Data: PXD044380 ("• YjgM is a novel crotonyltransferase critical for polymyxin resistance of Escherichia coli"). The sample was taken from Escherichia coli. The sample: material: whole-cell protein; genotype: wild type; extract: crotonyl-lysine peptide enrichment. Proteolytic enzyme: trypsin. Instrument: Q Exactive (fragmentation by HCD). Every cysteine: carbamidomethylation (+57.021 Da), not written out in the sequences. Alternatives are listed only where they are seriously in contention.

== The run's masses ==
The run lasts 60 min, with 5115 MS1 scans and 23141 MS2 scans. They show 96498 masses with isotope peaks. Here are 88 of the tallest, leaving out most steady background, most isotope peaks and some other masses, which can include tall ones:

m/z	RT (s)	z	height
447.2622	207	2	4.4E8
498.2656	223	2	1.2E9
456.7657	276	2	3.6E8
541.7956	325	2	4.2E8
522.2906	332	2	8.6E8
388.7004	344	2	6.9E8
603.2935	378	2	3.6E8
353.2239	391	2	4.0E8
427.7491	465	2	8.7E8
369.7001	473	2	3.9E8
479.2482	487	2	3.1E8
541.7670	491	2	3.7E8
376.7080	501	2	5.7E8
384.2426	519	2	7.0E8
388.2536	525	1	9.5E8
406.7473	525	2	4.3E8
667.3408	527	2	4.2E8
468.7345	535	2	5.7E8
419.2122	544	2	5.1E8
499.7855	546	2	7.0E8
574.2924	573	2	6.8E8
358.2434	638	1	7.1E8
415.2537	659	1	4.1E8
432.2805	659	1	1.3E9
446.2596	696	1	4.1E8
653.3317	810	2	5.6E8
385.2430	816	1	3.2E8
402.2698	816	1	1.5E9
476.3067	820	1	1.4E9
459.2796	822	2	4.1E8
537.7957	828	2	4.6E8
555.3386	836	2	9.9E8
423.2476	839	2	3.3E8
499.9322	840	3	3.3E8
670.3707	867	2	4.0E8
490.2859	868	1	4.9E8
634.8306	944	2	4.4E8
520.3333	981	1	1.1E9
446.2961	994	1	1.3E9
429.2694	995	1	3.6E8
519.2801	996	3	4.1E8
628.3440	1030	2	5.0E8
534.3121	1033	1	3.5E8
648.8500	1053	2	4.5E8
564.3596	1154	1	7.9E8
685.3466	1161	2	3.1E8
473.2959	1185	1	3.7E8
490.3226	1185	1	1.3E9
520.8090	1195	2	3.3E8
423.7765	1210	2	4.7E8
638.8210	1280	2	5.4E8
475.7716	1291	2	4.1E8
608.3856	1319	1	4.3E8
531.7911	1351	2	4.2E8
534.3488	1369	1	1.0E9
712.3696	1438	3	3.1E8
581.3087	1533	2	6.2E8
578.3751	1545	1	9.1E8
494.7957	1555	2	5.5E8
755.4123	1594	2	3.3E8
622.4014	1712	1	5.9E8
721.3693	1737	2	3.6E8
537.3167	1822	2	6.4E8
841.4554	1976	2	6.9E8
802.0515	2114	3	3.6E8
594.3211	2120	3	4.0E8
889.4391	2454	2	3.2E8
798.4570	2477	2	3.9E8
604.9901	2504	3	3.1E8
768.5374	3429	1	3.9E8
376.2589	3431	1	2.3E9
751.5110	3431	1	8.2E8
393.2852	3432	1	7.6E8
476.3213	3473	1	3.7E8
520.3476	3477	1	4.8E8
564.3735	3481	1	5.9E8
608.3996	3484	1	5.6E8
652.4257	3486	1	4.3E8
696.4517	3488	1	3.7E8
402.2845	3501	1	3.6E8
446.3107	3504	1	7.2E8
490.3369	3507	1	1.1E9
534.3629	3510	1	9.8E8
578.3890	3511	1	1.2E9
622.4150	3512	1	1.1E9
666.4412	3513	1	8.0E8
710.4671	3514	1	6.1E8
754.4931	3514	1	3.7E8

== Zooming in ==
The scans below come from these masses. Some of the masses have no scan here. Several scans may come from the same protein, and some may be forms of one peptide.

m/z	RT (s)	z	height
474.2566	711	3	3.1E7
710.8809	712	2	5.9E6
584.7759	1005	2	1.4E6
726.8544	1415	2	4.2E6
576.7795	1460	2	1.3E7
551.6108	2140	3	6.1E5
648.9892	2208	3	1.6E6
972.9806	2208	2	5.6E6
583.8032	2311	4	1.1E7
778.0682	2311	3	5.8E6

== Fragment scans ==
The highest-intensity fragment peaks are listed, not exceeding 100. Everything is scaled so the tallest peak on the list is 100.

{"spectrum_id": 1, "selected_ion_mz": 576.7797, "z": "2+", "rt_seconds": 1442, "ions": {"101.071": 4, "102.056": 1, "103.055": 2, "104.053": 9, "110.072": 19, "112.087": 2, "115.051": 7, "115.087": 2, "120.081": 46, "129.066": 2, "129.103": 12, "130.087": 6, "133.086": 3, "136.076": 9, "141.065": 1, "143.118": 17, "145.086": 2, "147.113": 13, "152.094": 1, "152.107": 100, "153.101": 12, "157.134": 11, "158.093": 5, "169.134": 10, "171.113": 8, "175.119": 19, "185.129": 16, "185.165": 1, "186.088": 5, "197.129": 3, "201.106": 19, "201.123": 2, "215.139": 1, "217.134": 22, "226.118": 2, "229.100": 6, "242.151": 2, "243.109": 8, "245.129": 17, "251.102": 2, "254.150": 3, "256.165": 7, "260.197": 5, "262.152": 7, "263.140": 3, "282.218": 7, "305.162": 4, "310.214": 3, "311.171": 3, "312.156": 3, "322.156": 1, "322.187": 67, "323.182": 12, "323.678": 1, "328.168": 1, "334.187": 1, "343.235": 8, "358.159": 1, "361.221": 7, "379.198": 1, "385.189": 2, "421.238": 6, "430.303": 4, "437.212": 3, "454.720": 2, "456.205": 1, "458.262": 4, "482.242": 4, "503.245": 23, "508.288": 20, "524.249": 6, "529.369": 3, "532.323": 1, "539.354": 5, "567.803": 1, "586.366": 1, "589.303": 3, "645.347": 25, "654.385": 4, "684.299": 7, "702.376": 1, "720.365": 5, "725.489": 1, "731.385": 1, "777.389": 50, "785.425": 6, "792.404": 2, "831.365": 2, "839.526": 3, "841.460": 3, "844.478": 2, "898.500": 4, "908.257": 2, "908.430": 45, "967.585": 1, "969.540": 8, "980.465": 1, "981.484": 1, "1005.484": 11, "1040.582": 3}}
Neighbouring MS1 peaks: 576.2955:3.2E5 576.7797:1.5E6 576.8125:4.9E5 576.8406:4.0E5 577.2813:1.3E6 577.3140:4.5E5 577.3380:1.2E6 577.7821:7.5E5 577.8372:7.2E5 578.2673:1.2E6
Labelled peaks: 104.053 immonium M, 112.087 immonium R-NH3, 120.081 immonium F, 158.093 y1-NH3+, 175.119 y1+, 217.134 a2+, 245.129 b2+, 305.162 y2-NH3+, 322.187 y2+, 358.159 b3-H2O+, 385.189 internal MGK[Crotonyl], 437.212 y3+, 454.720 y7++, 482.242 internal PMGK[Crotonyl], 503.245 y8++, 524.249 y4+, 684.299 internal PMGK[Crotonyl]SD, 720.365 y5+, 777.389 y6+, 831.365 b7+, 908.430 y7+, 1005.484 y8+
Peptide matches:
1. FPMGK[Crotonyl]SDFR: 99%
Source protein: Glycerophosphodiester phosphodiesterase, periplasmic (glpQ, P09394)

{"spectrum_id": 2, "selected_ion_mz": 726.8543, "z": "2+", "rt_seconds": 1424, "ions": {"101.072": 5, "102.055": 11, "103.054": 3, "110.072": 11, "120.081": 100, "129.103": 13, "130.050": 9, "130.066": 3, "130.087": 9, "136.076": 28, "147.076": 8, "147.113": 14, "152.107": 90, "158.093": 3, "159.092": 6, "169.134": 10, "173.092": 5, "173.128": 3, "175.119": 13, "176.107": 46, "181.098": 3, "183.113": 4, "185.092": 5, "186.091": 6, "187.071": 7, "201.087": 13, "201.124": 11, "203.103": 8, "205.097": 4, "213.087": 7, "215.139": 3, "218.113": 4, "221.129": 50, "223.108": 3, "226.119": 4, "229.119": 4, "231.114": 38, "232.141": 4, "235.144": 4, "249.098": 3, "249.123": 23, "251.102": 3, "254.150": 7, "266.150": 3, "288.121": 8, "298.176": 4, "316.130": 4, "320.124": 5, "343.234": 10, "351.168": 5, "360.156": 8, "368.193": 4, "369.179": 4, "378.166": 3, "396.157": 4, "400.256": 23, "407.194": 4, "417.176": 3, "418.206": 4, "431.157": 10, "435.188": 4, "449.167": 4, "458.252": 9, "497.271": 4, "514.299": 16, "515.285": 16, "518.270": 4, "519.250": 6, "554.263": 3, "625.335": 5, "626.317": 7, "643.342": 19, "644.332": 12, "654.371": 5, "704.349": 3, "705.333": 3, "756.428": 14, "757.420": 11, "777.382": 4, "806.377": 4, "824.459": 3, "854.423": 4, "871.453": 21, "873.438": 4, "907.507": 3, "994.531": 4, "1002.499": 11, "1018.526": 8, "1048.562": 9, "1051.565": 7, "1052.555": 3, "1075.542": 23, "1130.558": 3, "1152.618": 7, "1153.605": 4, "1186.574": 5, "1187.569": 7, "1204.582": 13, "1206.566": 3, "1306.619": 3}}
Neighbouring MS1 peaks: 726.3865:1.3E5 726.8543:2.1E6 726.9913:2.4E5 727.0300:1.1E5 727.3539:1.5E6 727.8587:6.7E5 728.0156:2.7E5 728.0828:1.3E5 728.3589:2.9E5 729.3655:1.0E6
Labelled peaks: 102.055 immonium E, 120.081 immonium F, 129.103 y1-H2O+, 130.087 y1-NH3+, 147.113 y1+, 187.071 internal EG, 201.124 internal DI-CO, 205.097 internal GF, 221.129 a2+, 229.119 internal DI, 231.114 b2-H2O+, 249.123 b2+, 254.150 internal GK[Crotonyl], 288.121 internal TEG, 320.124 internal GFD, 343.234 y2+, 360.156 b3-H2O+, 368.193 internal NGK[Crotonyl], 378.166 b3+, 400.256 y3+, 407.194 a4+, 417.176 b4-H2O+, 435.188 b4+, 449.167 internal EGFD, 497.271 y4-NH3+, 514.299 y4+, 625.335 y5-H2O+, 626.317 y5-NH3+, 643.342 y5+, 756.428 y6+, 854.423 y7-NH3+, 871.453 y7+, 1018.526 y8+, 1075.542 y9+, 1186.574 y10-H2O+, 1187.569 y10-NH3+, 1204.582 y10+
Peptide matches:
1. FTEGFDIENGK[Crotonyl]K: 99%
Source protein: Glycerophosphodiester phosphodiesterase, periplasmic (glpQ, P09394)

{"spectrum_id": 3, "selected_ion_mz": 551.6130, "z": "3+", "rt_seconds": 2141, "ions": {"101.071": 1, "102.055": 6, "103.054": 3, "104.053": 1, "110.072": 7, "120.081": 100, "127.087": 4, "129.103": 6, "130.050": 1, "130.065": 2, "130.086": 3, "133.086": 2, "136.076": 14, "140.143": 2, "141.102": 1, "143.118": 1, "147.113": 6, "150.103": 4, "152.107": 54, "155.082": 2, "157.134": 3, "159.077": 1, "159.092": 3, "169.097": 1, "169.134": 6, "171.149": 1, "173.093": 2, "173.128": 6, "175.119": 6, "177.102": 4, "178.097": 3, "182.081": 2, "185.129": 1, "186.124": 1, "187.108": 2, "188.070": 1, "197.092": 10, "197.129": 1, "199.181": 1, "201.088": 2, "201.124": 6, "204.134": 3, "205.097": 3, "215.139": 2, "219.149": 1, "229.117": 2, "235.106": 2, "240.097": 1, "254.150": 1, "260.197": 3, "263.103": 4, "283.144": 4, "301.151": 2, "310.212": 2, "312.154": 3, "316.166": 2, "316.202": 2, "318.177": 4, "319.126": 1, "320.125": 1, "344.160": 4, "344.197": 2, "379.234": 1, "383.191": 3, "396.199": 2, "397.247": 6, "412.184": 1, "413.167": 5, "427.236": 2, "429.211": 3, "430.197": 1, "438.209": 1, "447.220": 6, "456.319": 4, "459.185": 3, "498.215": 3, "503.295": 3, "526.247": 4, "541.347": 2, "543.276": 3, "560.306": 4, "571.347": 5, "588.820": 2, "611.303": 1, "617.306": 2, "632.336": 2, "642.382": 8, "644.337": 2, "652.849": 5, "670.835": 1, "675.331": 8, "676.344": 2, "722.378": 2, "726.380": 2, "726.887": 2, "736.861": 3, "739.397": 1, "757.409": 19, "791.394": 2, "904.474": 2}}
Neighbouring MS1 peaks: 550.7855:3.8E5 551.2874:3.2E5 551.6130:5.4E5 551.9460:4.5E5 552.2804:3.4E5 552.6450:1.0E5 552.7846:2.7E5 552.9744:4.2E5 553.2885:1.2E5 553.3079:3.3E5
Labelled peaks: 102.055 immonium E, 120.081 immonium F, 129.103 y1-H2O+, 130.086 y1-NH3+, 147.113 y1+, 173.128 a2+, 186.124 y2-H2O+, 187.108 y2-NH3+, 201.124 b2+, 204.134 y2+, 301.151 y3-NH3+, 318.177 y3+, 320.125 internal GFD, 379.234 b3-H2O+, 397.247 b3+, 429.211 y4-H2O+, 430.197 y4-NH3+, 447.220 y4+, 543.276 y5-NH3+, 560.306 y5+, 675.331 y6+
Peptide matches:
1. SLK[Crotonyl]FTEGFDIENGK: 95%
Source protein: Glycerophosphodiester phosphodiesterase, periplasmic (glpQ, P09394)

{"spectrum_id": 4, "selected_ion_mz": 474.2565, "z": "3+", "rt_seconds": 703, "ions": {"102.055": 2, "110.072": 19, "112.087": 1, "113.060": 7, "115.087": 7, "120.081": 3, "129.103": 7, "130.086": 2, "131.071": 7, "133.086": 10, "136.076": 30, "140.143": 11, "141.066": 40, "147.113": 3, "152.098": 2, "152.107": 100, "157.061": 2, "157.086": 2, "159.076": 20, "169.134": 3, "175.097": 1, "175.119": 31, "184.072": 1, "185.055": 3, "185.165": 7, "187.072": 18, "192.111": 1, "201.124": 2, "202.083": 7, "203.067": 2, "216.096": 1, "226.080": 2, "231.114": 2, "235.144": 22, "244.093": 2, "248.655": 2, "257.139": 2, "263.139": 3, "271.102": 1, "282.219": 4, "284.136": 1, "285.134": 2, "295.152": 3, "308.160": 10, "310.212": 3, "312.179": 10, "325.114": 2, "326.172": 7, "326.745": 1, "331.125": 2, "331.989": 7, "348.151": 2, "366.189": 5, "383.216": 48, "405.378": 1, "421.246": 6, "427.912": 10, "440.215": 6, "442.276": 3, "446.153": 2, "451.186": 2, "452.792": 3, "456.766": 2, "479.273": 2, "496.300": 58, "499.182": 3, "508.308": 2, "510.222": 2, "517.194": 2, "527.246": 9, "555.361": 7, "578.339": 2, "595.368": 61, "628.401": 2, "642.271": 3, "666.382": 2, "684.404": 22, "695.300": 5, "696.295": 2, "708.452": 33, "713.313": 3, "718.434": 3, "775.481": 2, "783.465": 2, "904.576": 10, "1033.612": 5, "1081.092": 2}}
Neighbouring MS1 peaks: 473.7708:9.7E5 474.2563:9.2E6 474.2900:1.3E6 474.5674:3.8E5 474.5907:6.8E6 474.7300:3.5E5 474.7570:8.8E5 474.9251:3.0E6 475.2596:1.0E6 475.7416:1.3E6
Labelled peaks: 102.055 immonium E, 110.072 immonium H, 112.087 immonium R-NH3, 159.076 a2+, 175.119 y1+, 184.072 internal SN-H2O, 185.055 internal DS-H2O, 187.072 b2+, 192.111 y3++, 202.083 internal SN, 203.067 internal DS, 216.096 internal NE-CO, 226.080 internal NE-H2O, 244.093 internal NE, 248.655 y4++, 282.219 internal K[Crotonyl]I-CO, 295.152 y2-NH3+, 308.160 internal EK[Crotonyl]-H2O, 310.212 internal K[Crotonyl]I, 312.179 y2+, 326.172 internal EK[Crotonyl], 331.125 internal SNE, 348.151 b6-H2O++, 366.189 y3-NH3+, 383.216 y3+, 440.215 internal NEK[Crotonyl], 446.153 internal DSNE, 452.792 y7++, 479.273 y4-NH3+, 496.300 y4+, 499.182 b5-H2O+, 508.308 y8-H2O++, 517.194 b5+, 527.246 internal SNEK[Crotonyl], 578.339 y5-NH3+, 595.368 y5+, 695.300 b6-H2O+, 708.452 y6+, 713.313 b6+, 904.576 y7+, 1033.612 y8+
Peptide matches:
1. ADSNEK[Crotonyl]IVIAHR: 90%
Source protein: Glycerophosphodiester phosphodiesterase, periplasmic (glpQ, P09394)

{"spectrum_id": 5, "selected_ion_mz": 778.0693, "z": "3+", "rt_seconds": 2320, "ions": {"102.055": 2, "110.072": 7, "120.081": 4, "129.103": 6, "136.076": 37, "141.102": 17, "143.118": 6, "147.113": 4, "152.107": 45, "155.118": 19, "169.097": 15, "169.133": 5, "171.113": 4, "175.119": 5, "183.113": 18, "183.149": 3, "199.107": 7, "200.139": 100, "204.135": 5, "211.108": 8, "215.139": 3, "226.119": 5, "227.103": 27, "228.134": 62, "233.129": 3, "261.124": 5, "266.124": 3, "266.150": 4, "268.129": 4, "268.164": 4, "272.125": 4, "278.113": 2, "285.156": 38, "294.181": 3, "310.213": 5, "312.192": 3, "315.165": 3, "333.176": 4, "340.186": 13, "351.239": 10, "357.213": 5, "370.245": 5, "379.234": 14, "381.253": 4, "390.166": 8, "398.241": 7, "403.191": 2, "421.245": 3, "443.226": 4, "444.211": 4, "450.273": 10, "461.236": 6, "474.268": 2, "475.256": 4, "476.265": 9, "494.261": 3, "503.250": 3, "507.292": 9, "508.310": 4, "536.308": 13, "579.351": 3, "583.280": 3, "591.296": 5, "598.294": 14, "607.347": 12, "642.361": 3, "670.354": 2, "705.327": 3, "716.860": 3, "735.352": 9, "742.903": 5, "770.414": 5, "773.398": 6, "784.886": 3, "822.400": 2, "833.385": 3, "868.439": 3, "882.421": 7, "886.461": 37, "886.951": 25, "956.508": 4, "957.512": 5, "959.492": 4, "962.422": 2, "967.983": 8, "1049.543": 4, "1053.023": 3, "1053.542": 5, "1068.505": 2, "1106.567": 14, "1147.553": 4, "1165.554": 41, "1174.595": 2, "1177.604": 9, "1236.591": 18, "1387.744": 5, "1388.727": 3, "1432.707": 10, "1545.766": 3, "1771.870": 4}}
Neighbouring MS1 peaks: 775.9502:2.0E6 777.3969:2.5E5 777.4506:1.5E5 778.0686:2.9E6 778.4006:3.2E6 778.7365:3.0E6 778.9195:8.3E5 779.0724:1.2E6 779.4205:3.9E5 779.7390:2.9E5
Labelled peaks: 102.055 immonium E, 110.072 immonium H, 120.081 immonium F, 129.103 y1-H2O+, 136.076 immonium Y, 141.102 internal AP-CO, 143.118 internal IG-CO, 147.113 y1+, 169.097 internal AP, 171.113 internal IG, 199.107 internal PE-CO, 200.139 a2+, 204.135 y2+, 211.108 b2-NH3+, 227.103 internal PE, 228.134 b2+, 233.129 internal YP-CO, 261.124 internal YP, 266.124 internal HQ, 268.129 b3-NH3+, 268.164 internal K[Crotonyl]A, 285.156 b3+, 310.213 internal IK[Crotonyl], 315.165 y3-H2O+, 333.176 y3+, 340.186 internal PEI, 370.245 a4+, 390.166 internal YPE, 398.241 b4+, 443.226 y4-H2O+, 444.211 y4-NH3+, 461.236 y4+, 503.250 internal IYPE, 536.308 internal PEIK[Crotonyl], 583.280 y9++, 598.294 y5+, 607.347 internal PEIK[Crotonyl]A, 705.327 internal PWFHH, 716.860 y11++, 735.352 y6+, 773.398 y12++, 833.385 internal PWFHHQ, 882.421 y7+, 886.461 y14++, 967.983 y15++, 1053.023 y17++, 1068.505 y8+, 1147.553 y9-H2O+, 1165.554 y9+, 1236.591 y10+, 1432.707 y11+, 1771.870 y14+
Peptide matches:
1. NIGIYPEIK[Crotonyl]APWFHHQEGK: 99%
Source protein: Glycerophosphodiester phosphodiesterase, periplasmic (glpQ, P09394)

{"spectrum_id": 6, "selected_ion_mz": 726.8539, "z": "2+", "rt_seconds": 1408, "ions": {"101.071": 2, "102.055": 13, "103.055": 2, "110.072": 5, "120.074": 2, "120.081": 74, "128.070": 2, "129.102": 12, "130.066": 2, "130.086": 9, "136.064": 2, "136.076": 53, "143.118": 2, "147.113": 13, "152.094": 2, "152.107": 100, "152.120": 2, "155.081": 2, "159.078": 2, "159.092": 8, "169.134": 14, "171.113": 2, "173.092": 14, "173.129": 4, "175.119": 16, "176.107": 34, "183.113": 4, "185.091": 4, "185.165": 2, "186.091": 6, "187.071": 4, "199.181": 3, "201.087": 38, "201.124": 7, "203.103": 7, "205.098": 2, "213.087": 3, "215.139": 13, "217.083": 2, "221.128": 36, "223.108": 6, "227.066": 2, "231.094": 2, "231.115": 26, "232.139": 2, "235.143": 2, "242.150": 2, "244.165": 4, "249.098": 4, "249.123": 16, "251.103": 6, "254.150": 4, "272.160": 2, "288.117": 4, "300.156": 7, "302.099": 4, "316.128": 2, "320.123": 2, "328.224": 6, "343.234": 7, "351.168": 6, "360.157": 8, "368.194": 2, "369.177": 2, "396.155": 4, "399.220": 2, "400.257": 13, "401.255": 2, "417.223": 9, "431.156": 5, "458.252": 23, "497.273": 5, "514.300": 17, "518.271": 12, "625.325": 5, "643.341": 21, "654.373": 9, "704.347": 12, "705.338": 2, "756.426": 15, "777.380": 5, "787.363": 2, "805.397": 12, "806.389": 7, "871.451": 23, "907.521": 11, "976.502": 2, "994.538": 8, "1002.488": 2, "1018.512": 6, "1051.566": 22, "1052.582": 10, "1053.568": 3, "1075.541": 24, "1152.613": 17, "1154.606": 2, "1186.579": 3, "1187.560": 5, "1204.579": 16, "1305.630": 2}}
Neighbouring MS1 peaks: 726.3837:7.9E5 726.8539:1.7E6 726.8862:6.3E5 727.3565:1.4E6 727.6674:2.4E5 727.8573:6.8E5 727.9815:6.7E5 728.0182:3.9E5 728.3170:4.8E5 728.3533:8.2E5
Same precursor as scan 2 and at about the same time. The peaks in common include that scan's y3+, y4+, y5+, y6+, y7+, y8+, y9+ and y10+.
Labelled peaks: 102.055 immonium E, 120.081 immonium F, 129.102 y1-H2O+, 130.086 y1-NH3+, 147.113 y1+, 221.128 a2+, 231.115 b2-H2O+, 249.123 b2+, 288.117 internal TEG, 320.123 internal GFD, 343.234 y2+, 360.157 b3-H2O+, 368.194 internal NGK[Crotonyl], 400.257 y3+, 497.273 y4-NH3+, 514.300 y4+, 625.325 y5-H2O+, 643.341 y5+, 756.426 y6+, 871.451 y7+, 1018.512 y8+, 1075.541 y9+, 1186.579 y10-H2O+, 1187.560 y10-NH3+, 1204.579 y10+, 1305.630 y11+
Peptide matches:
1. FTEGFDIENGK[Crotonyl]K: 99%
Source protein: Glycerophosphodiester phosphodiesterase, periplasmic (glpQ, P09394)

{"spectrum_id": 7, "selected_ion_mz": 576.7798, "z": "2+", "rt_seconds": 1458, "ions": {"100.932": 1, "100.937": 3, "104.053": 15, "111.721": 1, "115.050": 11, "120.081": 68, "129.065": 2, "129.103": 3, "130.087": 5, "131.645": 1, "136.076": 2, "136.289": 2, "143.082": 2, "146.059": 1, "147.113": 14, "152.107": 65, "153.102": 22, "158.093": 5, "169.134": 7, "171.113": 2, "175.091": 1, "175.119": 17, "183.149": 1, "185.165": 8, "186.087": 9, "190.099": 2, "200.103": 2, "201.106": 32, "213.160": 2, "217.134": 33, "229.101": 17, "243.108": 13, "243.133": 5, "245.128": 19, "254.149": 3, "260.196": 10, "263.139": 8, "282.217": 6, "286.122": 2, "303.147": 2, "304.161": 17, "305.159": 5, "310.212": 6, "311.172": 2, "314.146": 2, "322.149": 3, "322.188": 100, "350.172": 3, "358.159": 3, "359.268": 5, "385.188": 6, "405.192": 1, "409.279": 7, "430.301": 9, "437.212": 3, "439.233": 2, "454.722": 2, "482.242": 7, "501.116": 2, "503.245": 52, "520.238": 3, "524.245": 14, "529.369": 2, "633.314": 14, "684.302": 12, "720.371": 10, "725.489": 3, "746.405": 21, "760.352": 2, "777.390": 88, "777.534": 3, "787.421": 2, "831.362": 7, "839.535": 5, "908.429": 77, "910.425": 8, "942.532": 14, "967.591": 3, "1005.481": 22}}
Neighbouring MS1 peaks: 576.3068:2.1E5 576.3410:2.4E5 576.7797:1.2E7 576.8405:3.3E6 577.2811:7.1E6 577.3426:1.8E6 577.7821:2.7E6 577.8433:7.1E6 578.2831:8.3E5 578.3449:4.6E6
Same precursor as scan 1 and at about the same time. Recurring here: that scan's y3+, y4+, y5+, y6+, y7+, y7++, y8+ and y8++.
Labelled peaks: 104.053 immonium M, 120.081 immonium F, 158.093 y1-NH3+, 175.119 y1+, 201.106 internal PM-CO, 217.134 a2+, 229.101 internal PM, 245.128 b2+, 254.149 internal GK[Crotonyl], 286.122 internal PMG, 305.159 y2-NH3+, 322.188 y2+, 358.159 b3-H2O+, 385.188 internal MGK[Crotonyl], 437.212 y3+, 454.722 y7++, 482.242 internal PMGK[Crotonyl], 503.245 y8++, 524.245 y4+, 684.302 internal PMGK[Crotonyl]SD, 720.371 y5+, 777.390 y6+, 831.362 b7+, 908.429 y7+, 1005.481 y8+
Peptide matches:
1. FPMGK[Crotonyl]SDFR: 99%
Source protein: Glycerophosphodiester phosphodiesterase, periplasmic (glpQ, P09394)

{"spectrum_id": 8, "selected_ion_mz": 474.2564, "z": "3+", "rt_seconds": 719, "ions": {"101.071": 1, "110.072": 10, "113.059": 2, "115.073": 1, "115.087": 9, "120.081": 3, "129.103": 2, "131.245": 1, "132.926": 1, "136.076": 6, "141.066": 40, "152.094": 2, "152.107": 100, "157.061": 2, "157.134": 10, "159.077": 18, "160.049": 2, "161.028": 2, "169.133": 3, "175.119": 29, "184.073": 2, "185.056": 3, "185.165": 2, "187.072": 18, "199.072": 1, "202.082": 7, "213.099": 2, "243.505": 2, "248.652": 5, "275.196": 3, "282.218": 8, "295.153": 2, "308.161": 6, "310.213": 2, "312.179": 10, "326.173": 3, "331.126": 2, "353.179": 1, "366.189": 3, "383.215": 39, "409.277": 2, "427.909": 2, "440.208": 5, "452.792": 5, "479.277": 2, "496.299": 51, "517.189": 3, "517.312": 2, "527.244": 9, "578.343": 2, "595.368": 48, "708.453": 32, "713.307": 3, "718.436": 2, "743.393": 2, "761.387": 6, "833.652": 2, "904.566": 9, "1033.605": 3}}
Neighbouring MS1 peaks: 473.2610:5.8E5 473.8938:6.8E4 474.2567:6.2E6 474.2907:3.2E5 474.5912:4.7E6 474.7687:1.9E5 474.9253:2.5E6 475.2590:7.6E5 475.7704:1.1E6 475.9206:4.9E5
Same precursor as scan 4 and at about the same time. Recurring here: scan 4's y2+, y3+, y4+, y4++, y5+, y6+, y7+ and y7++.
Labelled peaks: 110.072 immonium H, 159.077 a2+, 175.119 y1+, 184.073 internal SN-H2O, 187.072 b2+, 202.082 internal SN, 248.652 y4++, 282.218 internal K[Crotonyl]I-CO, 295.153 y2-NH3+, 308.161 internal EK[Crotonyl]-H2O, 310.213 internal K[Crotonyl]I, 312.179 y2+, 326.173 internal EK[Crotonyl], 331.126 internal SNE, 366.189 y3-NH3+, 383.215 y3+, 452.792 y7++, 479.277 y4-NH3+, 496.299 y4+, 517.189 b5+, 517.312 y8++, 527.244 internal SNEK[Crotonyl], 578.343 y5-NH3+, 595.368 y5+, 708.453 y6+, 713.307 b6+, 904.566 y7+
Peptide matches:
1. ADSNEK[Crotonyl]IVIAHR: 90%
Source protein: Glycerophosphodiester phosphodiesterase, periplasmic (glpQ, P09394)

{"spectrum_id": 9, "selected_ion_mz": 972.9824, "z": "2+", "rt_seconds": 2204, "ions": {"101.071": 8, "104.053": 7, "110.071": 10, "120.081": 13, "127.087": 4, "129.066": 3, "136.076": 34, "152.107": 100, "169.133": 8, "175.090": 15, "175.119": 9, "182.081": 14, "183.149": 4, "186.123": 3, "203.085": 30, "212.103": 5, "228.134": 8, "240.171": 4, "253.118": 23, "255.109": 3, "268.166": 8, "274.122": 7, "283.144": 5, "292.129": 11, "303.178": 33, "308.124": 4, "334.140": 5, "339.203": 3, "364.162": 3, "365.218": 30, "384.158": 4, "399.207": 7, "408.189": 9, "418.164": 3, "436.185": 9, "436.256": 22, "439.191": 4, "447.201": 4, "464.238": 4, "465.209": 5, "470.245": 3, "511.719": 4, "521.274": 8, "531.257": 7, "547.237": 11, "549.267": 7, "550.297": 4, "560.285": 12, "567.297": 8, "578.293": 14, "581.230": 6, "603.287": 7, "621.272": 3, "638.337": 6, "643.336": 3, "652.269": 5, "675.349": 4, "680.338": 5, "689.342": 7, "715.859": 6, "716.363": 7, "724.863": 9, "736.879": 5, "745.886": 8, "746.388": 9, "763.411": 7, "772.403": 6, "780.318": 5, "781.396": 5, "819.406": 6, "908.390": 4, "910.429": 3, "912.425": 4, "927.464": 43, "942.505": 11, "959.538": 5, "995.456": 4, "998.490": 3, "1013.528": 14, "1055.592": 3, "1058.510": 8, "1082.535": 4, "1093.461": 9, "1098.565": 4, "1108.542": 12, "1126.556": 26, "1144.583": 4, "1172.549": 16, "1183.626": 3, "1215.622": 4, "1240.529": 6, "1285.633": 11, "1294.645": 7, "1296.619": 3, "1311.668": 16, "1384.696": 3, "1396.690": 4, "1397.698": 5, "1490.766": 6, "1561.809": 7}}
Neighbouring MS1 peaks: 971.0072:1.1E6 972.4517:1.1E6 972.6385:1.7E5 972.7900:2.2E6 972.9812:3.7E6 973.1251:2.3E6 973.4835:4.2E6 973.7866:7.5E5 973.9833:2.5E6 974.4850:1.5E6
Labelled peaks: 101.071 a2+, 104.053 immonium M, 110.071 immonium H, 129.066 b2+, 136.076 immonium Y, 182.081 y1+, 253.118 y2+, 255.109 b4-H2O+, 274.122 internal AMA, 308.124 internal SGY, 339.203 internal AK[Crotonyl]A, 364.162 internal PEH, 365.218 internal PAK[Crotonyl], 384.158 y3+, 399.207 internal K[Crotonyl]AM, 408.189 a5+, 436.185 b5+, 436.256 internal PAK[Crotonyl]A, 465.209 internal PEHT, 470.245 internal AK[Crotonyl]AM, 521.274 a6+, 531.257 b6-H2O+, 549.267 b6+, 567.297 internal PAK[Crotonyl]AM, 578.293 internal PEHTL, 638.337 internal PAK[Crotonyl]AMA, 675.349 internal PEHTLP, 736.879 b14-H2O++, 745.886 b14++, 746.388 y13-H2O++, 772.403 b15-H2O++, 781.396 b15++, 819.406 y7+, 912.425 b9+, 995.456 b10-H2O+, 1098.565 a11+, 1108.542 b11-H2O+, 1126.556 b11+, 1294.645 b13+, 1396.690 y12+, 1397.698 y12+ isotope, 1490.766 b14+, 1561.809 b15+
Peptide matches:
1. GASGYLPEHTLPAK[Crotonyl]AMAY: 90%
Source protein: Glycerophosphodiester phosphodiesterase, periplasmic (glpQ, P09394)

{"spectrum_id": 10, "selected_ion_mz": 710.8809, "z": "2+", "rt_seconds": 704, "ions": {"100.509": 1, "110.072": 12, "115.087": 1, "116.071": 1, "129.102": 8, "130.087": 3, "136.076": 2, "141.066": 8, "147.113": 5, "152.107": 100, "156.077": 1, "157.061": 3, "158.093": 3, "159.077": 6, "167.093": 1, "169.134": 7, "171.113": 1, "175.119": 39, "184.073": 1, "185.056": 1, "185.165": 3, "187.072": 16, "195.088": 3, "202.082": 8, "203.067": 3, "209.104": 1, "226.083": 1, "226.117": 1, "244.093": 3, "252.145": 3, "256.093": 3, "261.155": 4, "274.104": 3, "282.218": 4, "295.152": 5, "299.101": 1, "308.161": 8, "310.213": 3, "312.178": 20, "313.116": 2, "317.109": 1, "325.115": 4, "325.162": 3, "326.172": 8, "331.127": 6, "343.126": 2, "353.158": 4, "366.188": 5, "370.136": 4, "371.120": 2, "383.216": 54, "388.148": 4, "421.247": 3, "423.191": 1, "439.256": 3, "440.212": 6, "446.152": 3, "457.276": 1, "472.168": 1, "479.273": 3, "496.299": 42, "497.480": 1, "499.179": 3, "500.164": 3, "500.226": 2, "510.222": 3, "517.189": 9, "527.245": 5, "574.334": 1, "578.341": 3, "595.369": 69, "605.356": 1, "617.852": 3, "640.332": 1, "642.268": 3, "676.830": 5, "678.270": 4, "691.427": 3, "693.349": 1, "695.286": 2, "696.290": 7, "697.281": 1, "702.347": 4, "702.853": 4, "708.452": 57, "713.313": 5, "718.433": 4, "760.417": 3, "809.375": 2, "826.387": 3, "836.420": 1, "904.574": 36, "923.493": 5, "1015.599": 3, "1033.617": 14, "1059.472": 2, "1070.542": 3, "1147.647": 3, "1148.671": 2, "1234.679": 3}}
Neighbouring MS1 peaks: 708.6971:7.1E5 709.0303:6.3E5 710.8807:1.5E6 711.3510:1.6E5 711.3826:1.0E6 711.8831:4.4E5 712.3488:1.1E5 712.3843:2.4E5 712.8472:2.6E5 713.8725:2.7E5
Same neutral mass as scan 8, at another charge and at about the same time. Shared peaks include scan 8's b6+, y1+, y2+, y3+, y4+, y5+, y6+ and y7+.
Labelled peaks: 110.072 immonium H, 158.093 y1-NH3+, 159.077 a2+, 175.119 y1+, 184.073 internal SN-H2O, 185.056 internal DS-H2O, 187.072 b2+, 202.082 internal SN, 203.067 internal DS, 209.104 internal AH, 226.083 internal NE-H2O, 244.093 internal NE, 256.093 b3-H2O+, 274.104 b3+, 282.218 internal K[Crotonyl]I-CO, 295.152 y2-NH3+, 299.101 internal DSN-H2O, 308.161 internal EK[Crotonyl]-H2O, 310.213 internal K[Crotonyl]I, 312.178 y2+, 313.116 internal SNE-H2O, 317.109 internal DSN, 326.172 internal EK[Crotonyl], 331.127 internal SNE, 366.188 y3-NH3+, 370.136 b4-H2O+, 371.120 b4-NH3+, 383.216 y3+, 388.148 b4+, 421.247 internal EK[Crotonyl]I-H2O, 439.256 internal EK[Crotonyl]I, 440.212 internal NEK[Crotonyl], 446.152 internal DSNE, 479.273 y4-NH3+, 496.299 y4+, 499.179 b5-H2O+, 500.164 b5-NH3+, 517.189 b5+, 527.245 internal SNEK[Crotonyl], 574.334 y9++, 578.341 y5-NH3+, 595.369 y5+, 617.852 y10++, 691.427 y6-NH3+, 696.290 b6-NH3+, 708.452 y6+, 713.313 b6+, 809.375 b7-NH3+, 904.574 y7+, 1015.599 y8-H2O+, 1033.617 y8+
Peptide matches:
1. ADSNEK[Crotonyl]IVIAHR: 90%
Source protein: Glycerophosphodiester phosphodiesterase, periplasmic (glpQ, P09394)

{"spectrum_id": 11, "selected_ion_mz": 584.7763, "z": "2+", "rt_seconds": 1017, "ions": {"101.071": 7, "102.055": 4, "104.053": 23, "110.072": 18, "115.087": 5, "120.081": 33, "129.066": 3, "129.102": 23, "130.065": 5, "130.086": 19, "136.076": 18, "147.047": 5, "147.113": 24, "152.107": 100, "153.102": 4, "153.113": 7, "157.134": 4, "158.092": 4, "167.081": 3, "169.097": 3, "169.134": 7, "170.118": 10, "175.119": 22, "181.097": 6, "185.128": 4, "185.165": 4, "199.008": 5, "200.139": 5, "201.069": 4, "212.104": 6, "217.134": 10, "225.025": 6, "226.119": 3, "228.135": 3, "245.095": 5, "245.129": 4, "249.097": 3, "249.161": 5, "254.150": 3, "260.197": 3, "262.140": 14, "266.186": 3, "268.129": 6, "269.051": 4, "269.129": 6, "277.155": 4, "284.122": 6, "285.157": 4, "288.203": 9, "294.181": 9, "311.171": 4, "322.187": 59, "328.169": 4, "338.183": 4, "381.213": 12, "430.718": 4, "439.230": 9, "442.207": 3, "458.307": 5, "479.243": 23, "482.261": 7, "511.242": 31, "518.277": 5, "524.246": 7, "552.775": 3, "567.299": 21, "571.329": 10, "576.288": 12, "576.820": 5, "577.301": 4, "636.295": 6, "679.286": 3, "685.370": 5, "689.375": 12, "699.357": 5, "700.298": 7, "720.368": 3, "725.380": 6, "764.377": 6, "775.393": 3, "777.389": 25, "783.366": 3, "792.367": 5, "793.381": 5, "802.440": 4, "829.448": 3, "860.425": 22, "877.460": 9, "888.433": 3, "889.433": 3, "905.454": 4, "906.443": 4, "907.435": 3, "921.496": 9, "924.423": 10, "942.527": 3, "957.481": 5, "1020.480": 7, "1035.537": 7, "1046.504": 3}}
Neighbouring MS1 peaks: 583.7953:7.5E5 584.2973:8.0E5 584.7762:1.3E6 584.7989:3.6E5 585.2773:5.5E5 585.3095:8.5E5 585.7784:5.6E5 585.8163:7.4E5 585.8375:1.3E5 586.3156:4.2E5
Compared with scan 7, this peptide measures about 15.99 Da heavier. Recurring here: scan 7's b2+, y1+, y2+, y4+, y5+ and y6+. Shifted by that mass, divided by the ion's charge: scan 7's y7+ to 924.423, y8++ to 511.242.
Labelled peaks: 104.053 immonium M, 120.081 immonium F, 158.092 y1-NH3+, 175.119 y1+, 217.134 a2+, 245.129 b2+, 322.187 y2+, 328.169 b3-CH4SO+, 479.243 y8-CH4SO++, 511.242 y8++, 524.246 y4+, 552.775 precursor-CH4SO++, 700.298 internal PM[Oxidation]GK[Crotonyl]SD, 720.368 y5+, 777.389 y6+, 783.366 b7-CH4SO+, 860.425 y7-CH4SO+, 924.423 y7+, 957.481 y8-CH4SO+
Peptide matches:
1. FPM[Oxidation]GK[Crotonyl]SDFR: 99%
Source protein: Glycerophosphodiester phosphodiesterase, periplasmic (glpQ, P09394)

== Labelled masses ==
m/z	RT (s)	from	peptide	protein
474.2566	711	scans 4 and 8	ADSNEK[Crotonyl]IVIAHR	glpQ
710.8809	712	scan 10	ADSNEK[Crotonyl]IVIAHR	glpQ
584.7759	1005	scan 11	FPM[Oxidation]GK[Crotonyl]SDFR	glpQ
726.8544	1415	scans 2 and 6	FTEGFDIENGK[Crotonyl]K	glpQ
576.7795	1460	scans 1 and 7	FPMGK[Crotonyl]SDFR	glpQ
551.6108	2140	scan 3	SLK[Crotonyl]FTEGFDIENGK	glpQ
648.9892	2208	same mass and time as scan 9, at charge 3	GASGYLPEHTLPAK[Crotonyl]AMAY	glpQ
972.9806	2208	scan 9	GASGYLPEHTLPAK[Crotonyl]AMAY	glpQ
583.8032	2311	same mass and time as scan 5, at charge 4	NIGIYPEIK[Crotonyl]APWFHHQEGK	glpQ
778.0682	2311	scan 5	NIGIYPEIK[Crotonyl]APWFHHQEGK	glpQ

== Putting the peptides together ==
- Scans 1, 2, 3, 4, 5, 6, 7, 8, 9, 10 and 11: 6 peptides of Glycerophosphodiester phosphodiesterase, periplasmic (glpQ, P09394). These scans cover residues 26-55, 114-128, 136-144 and 165-183 of its 358 residues.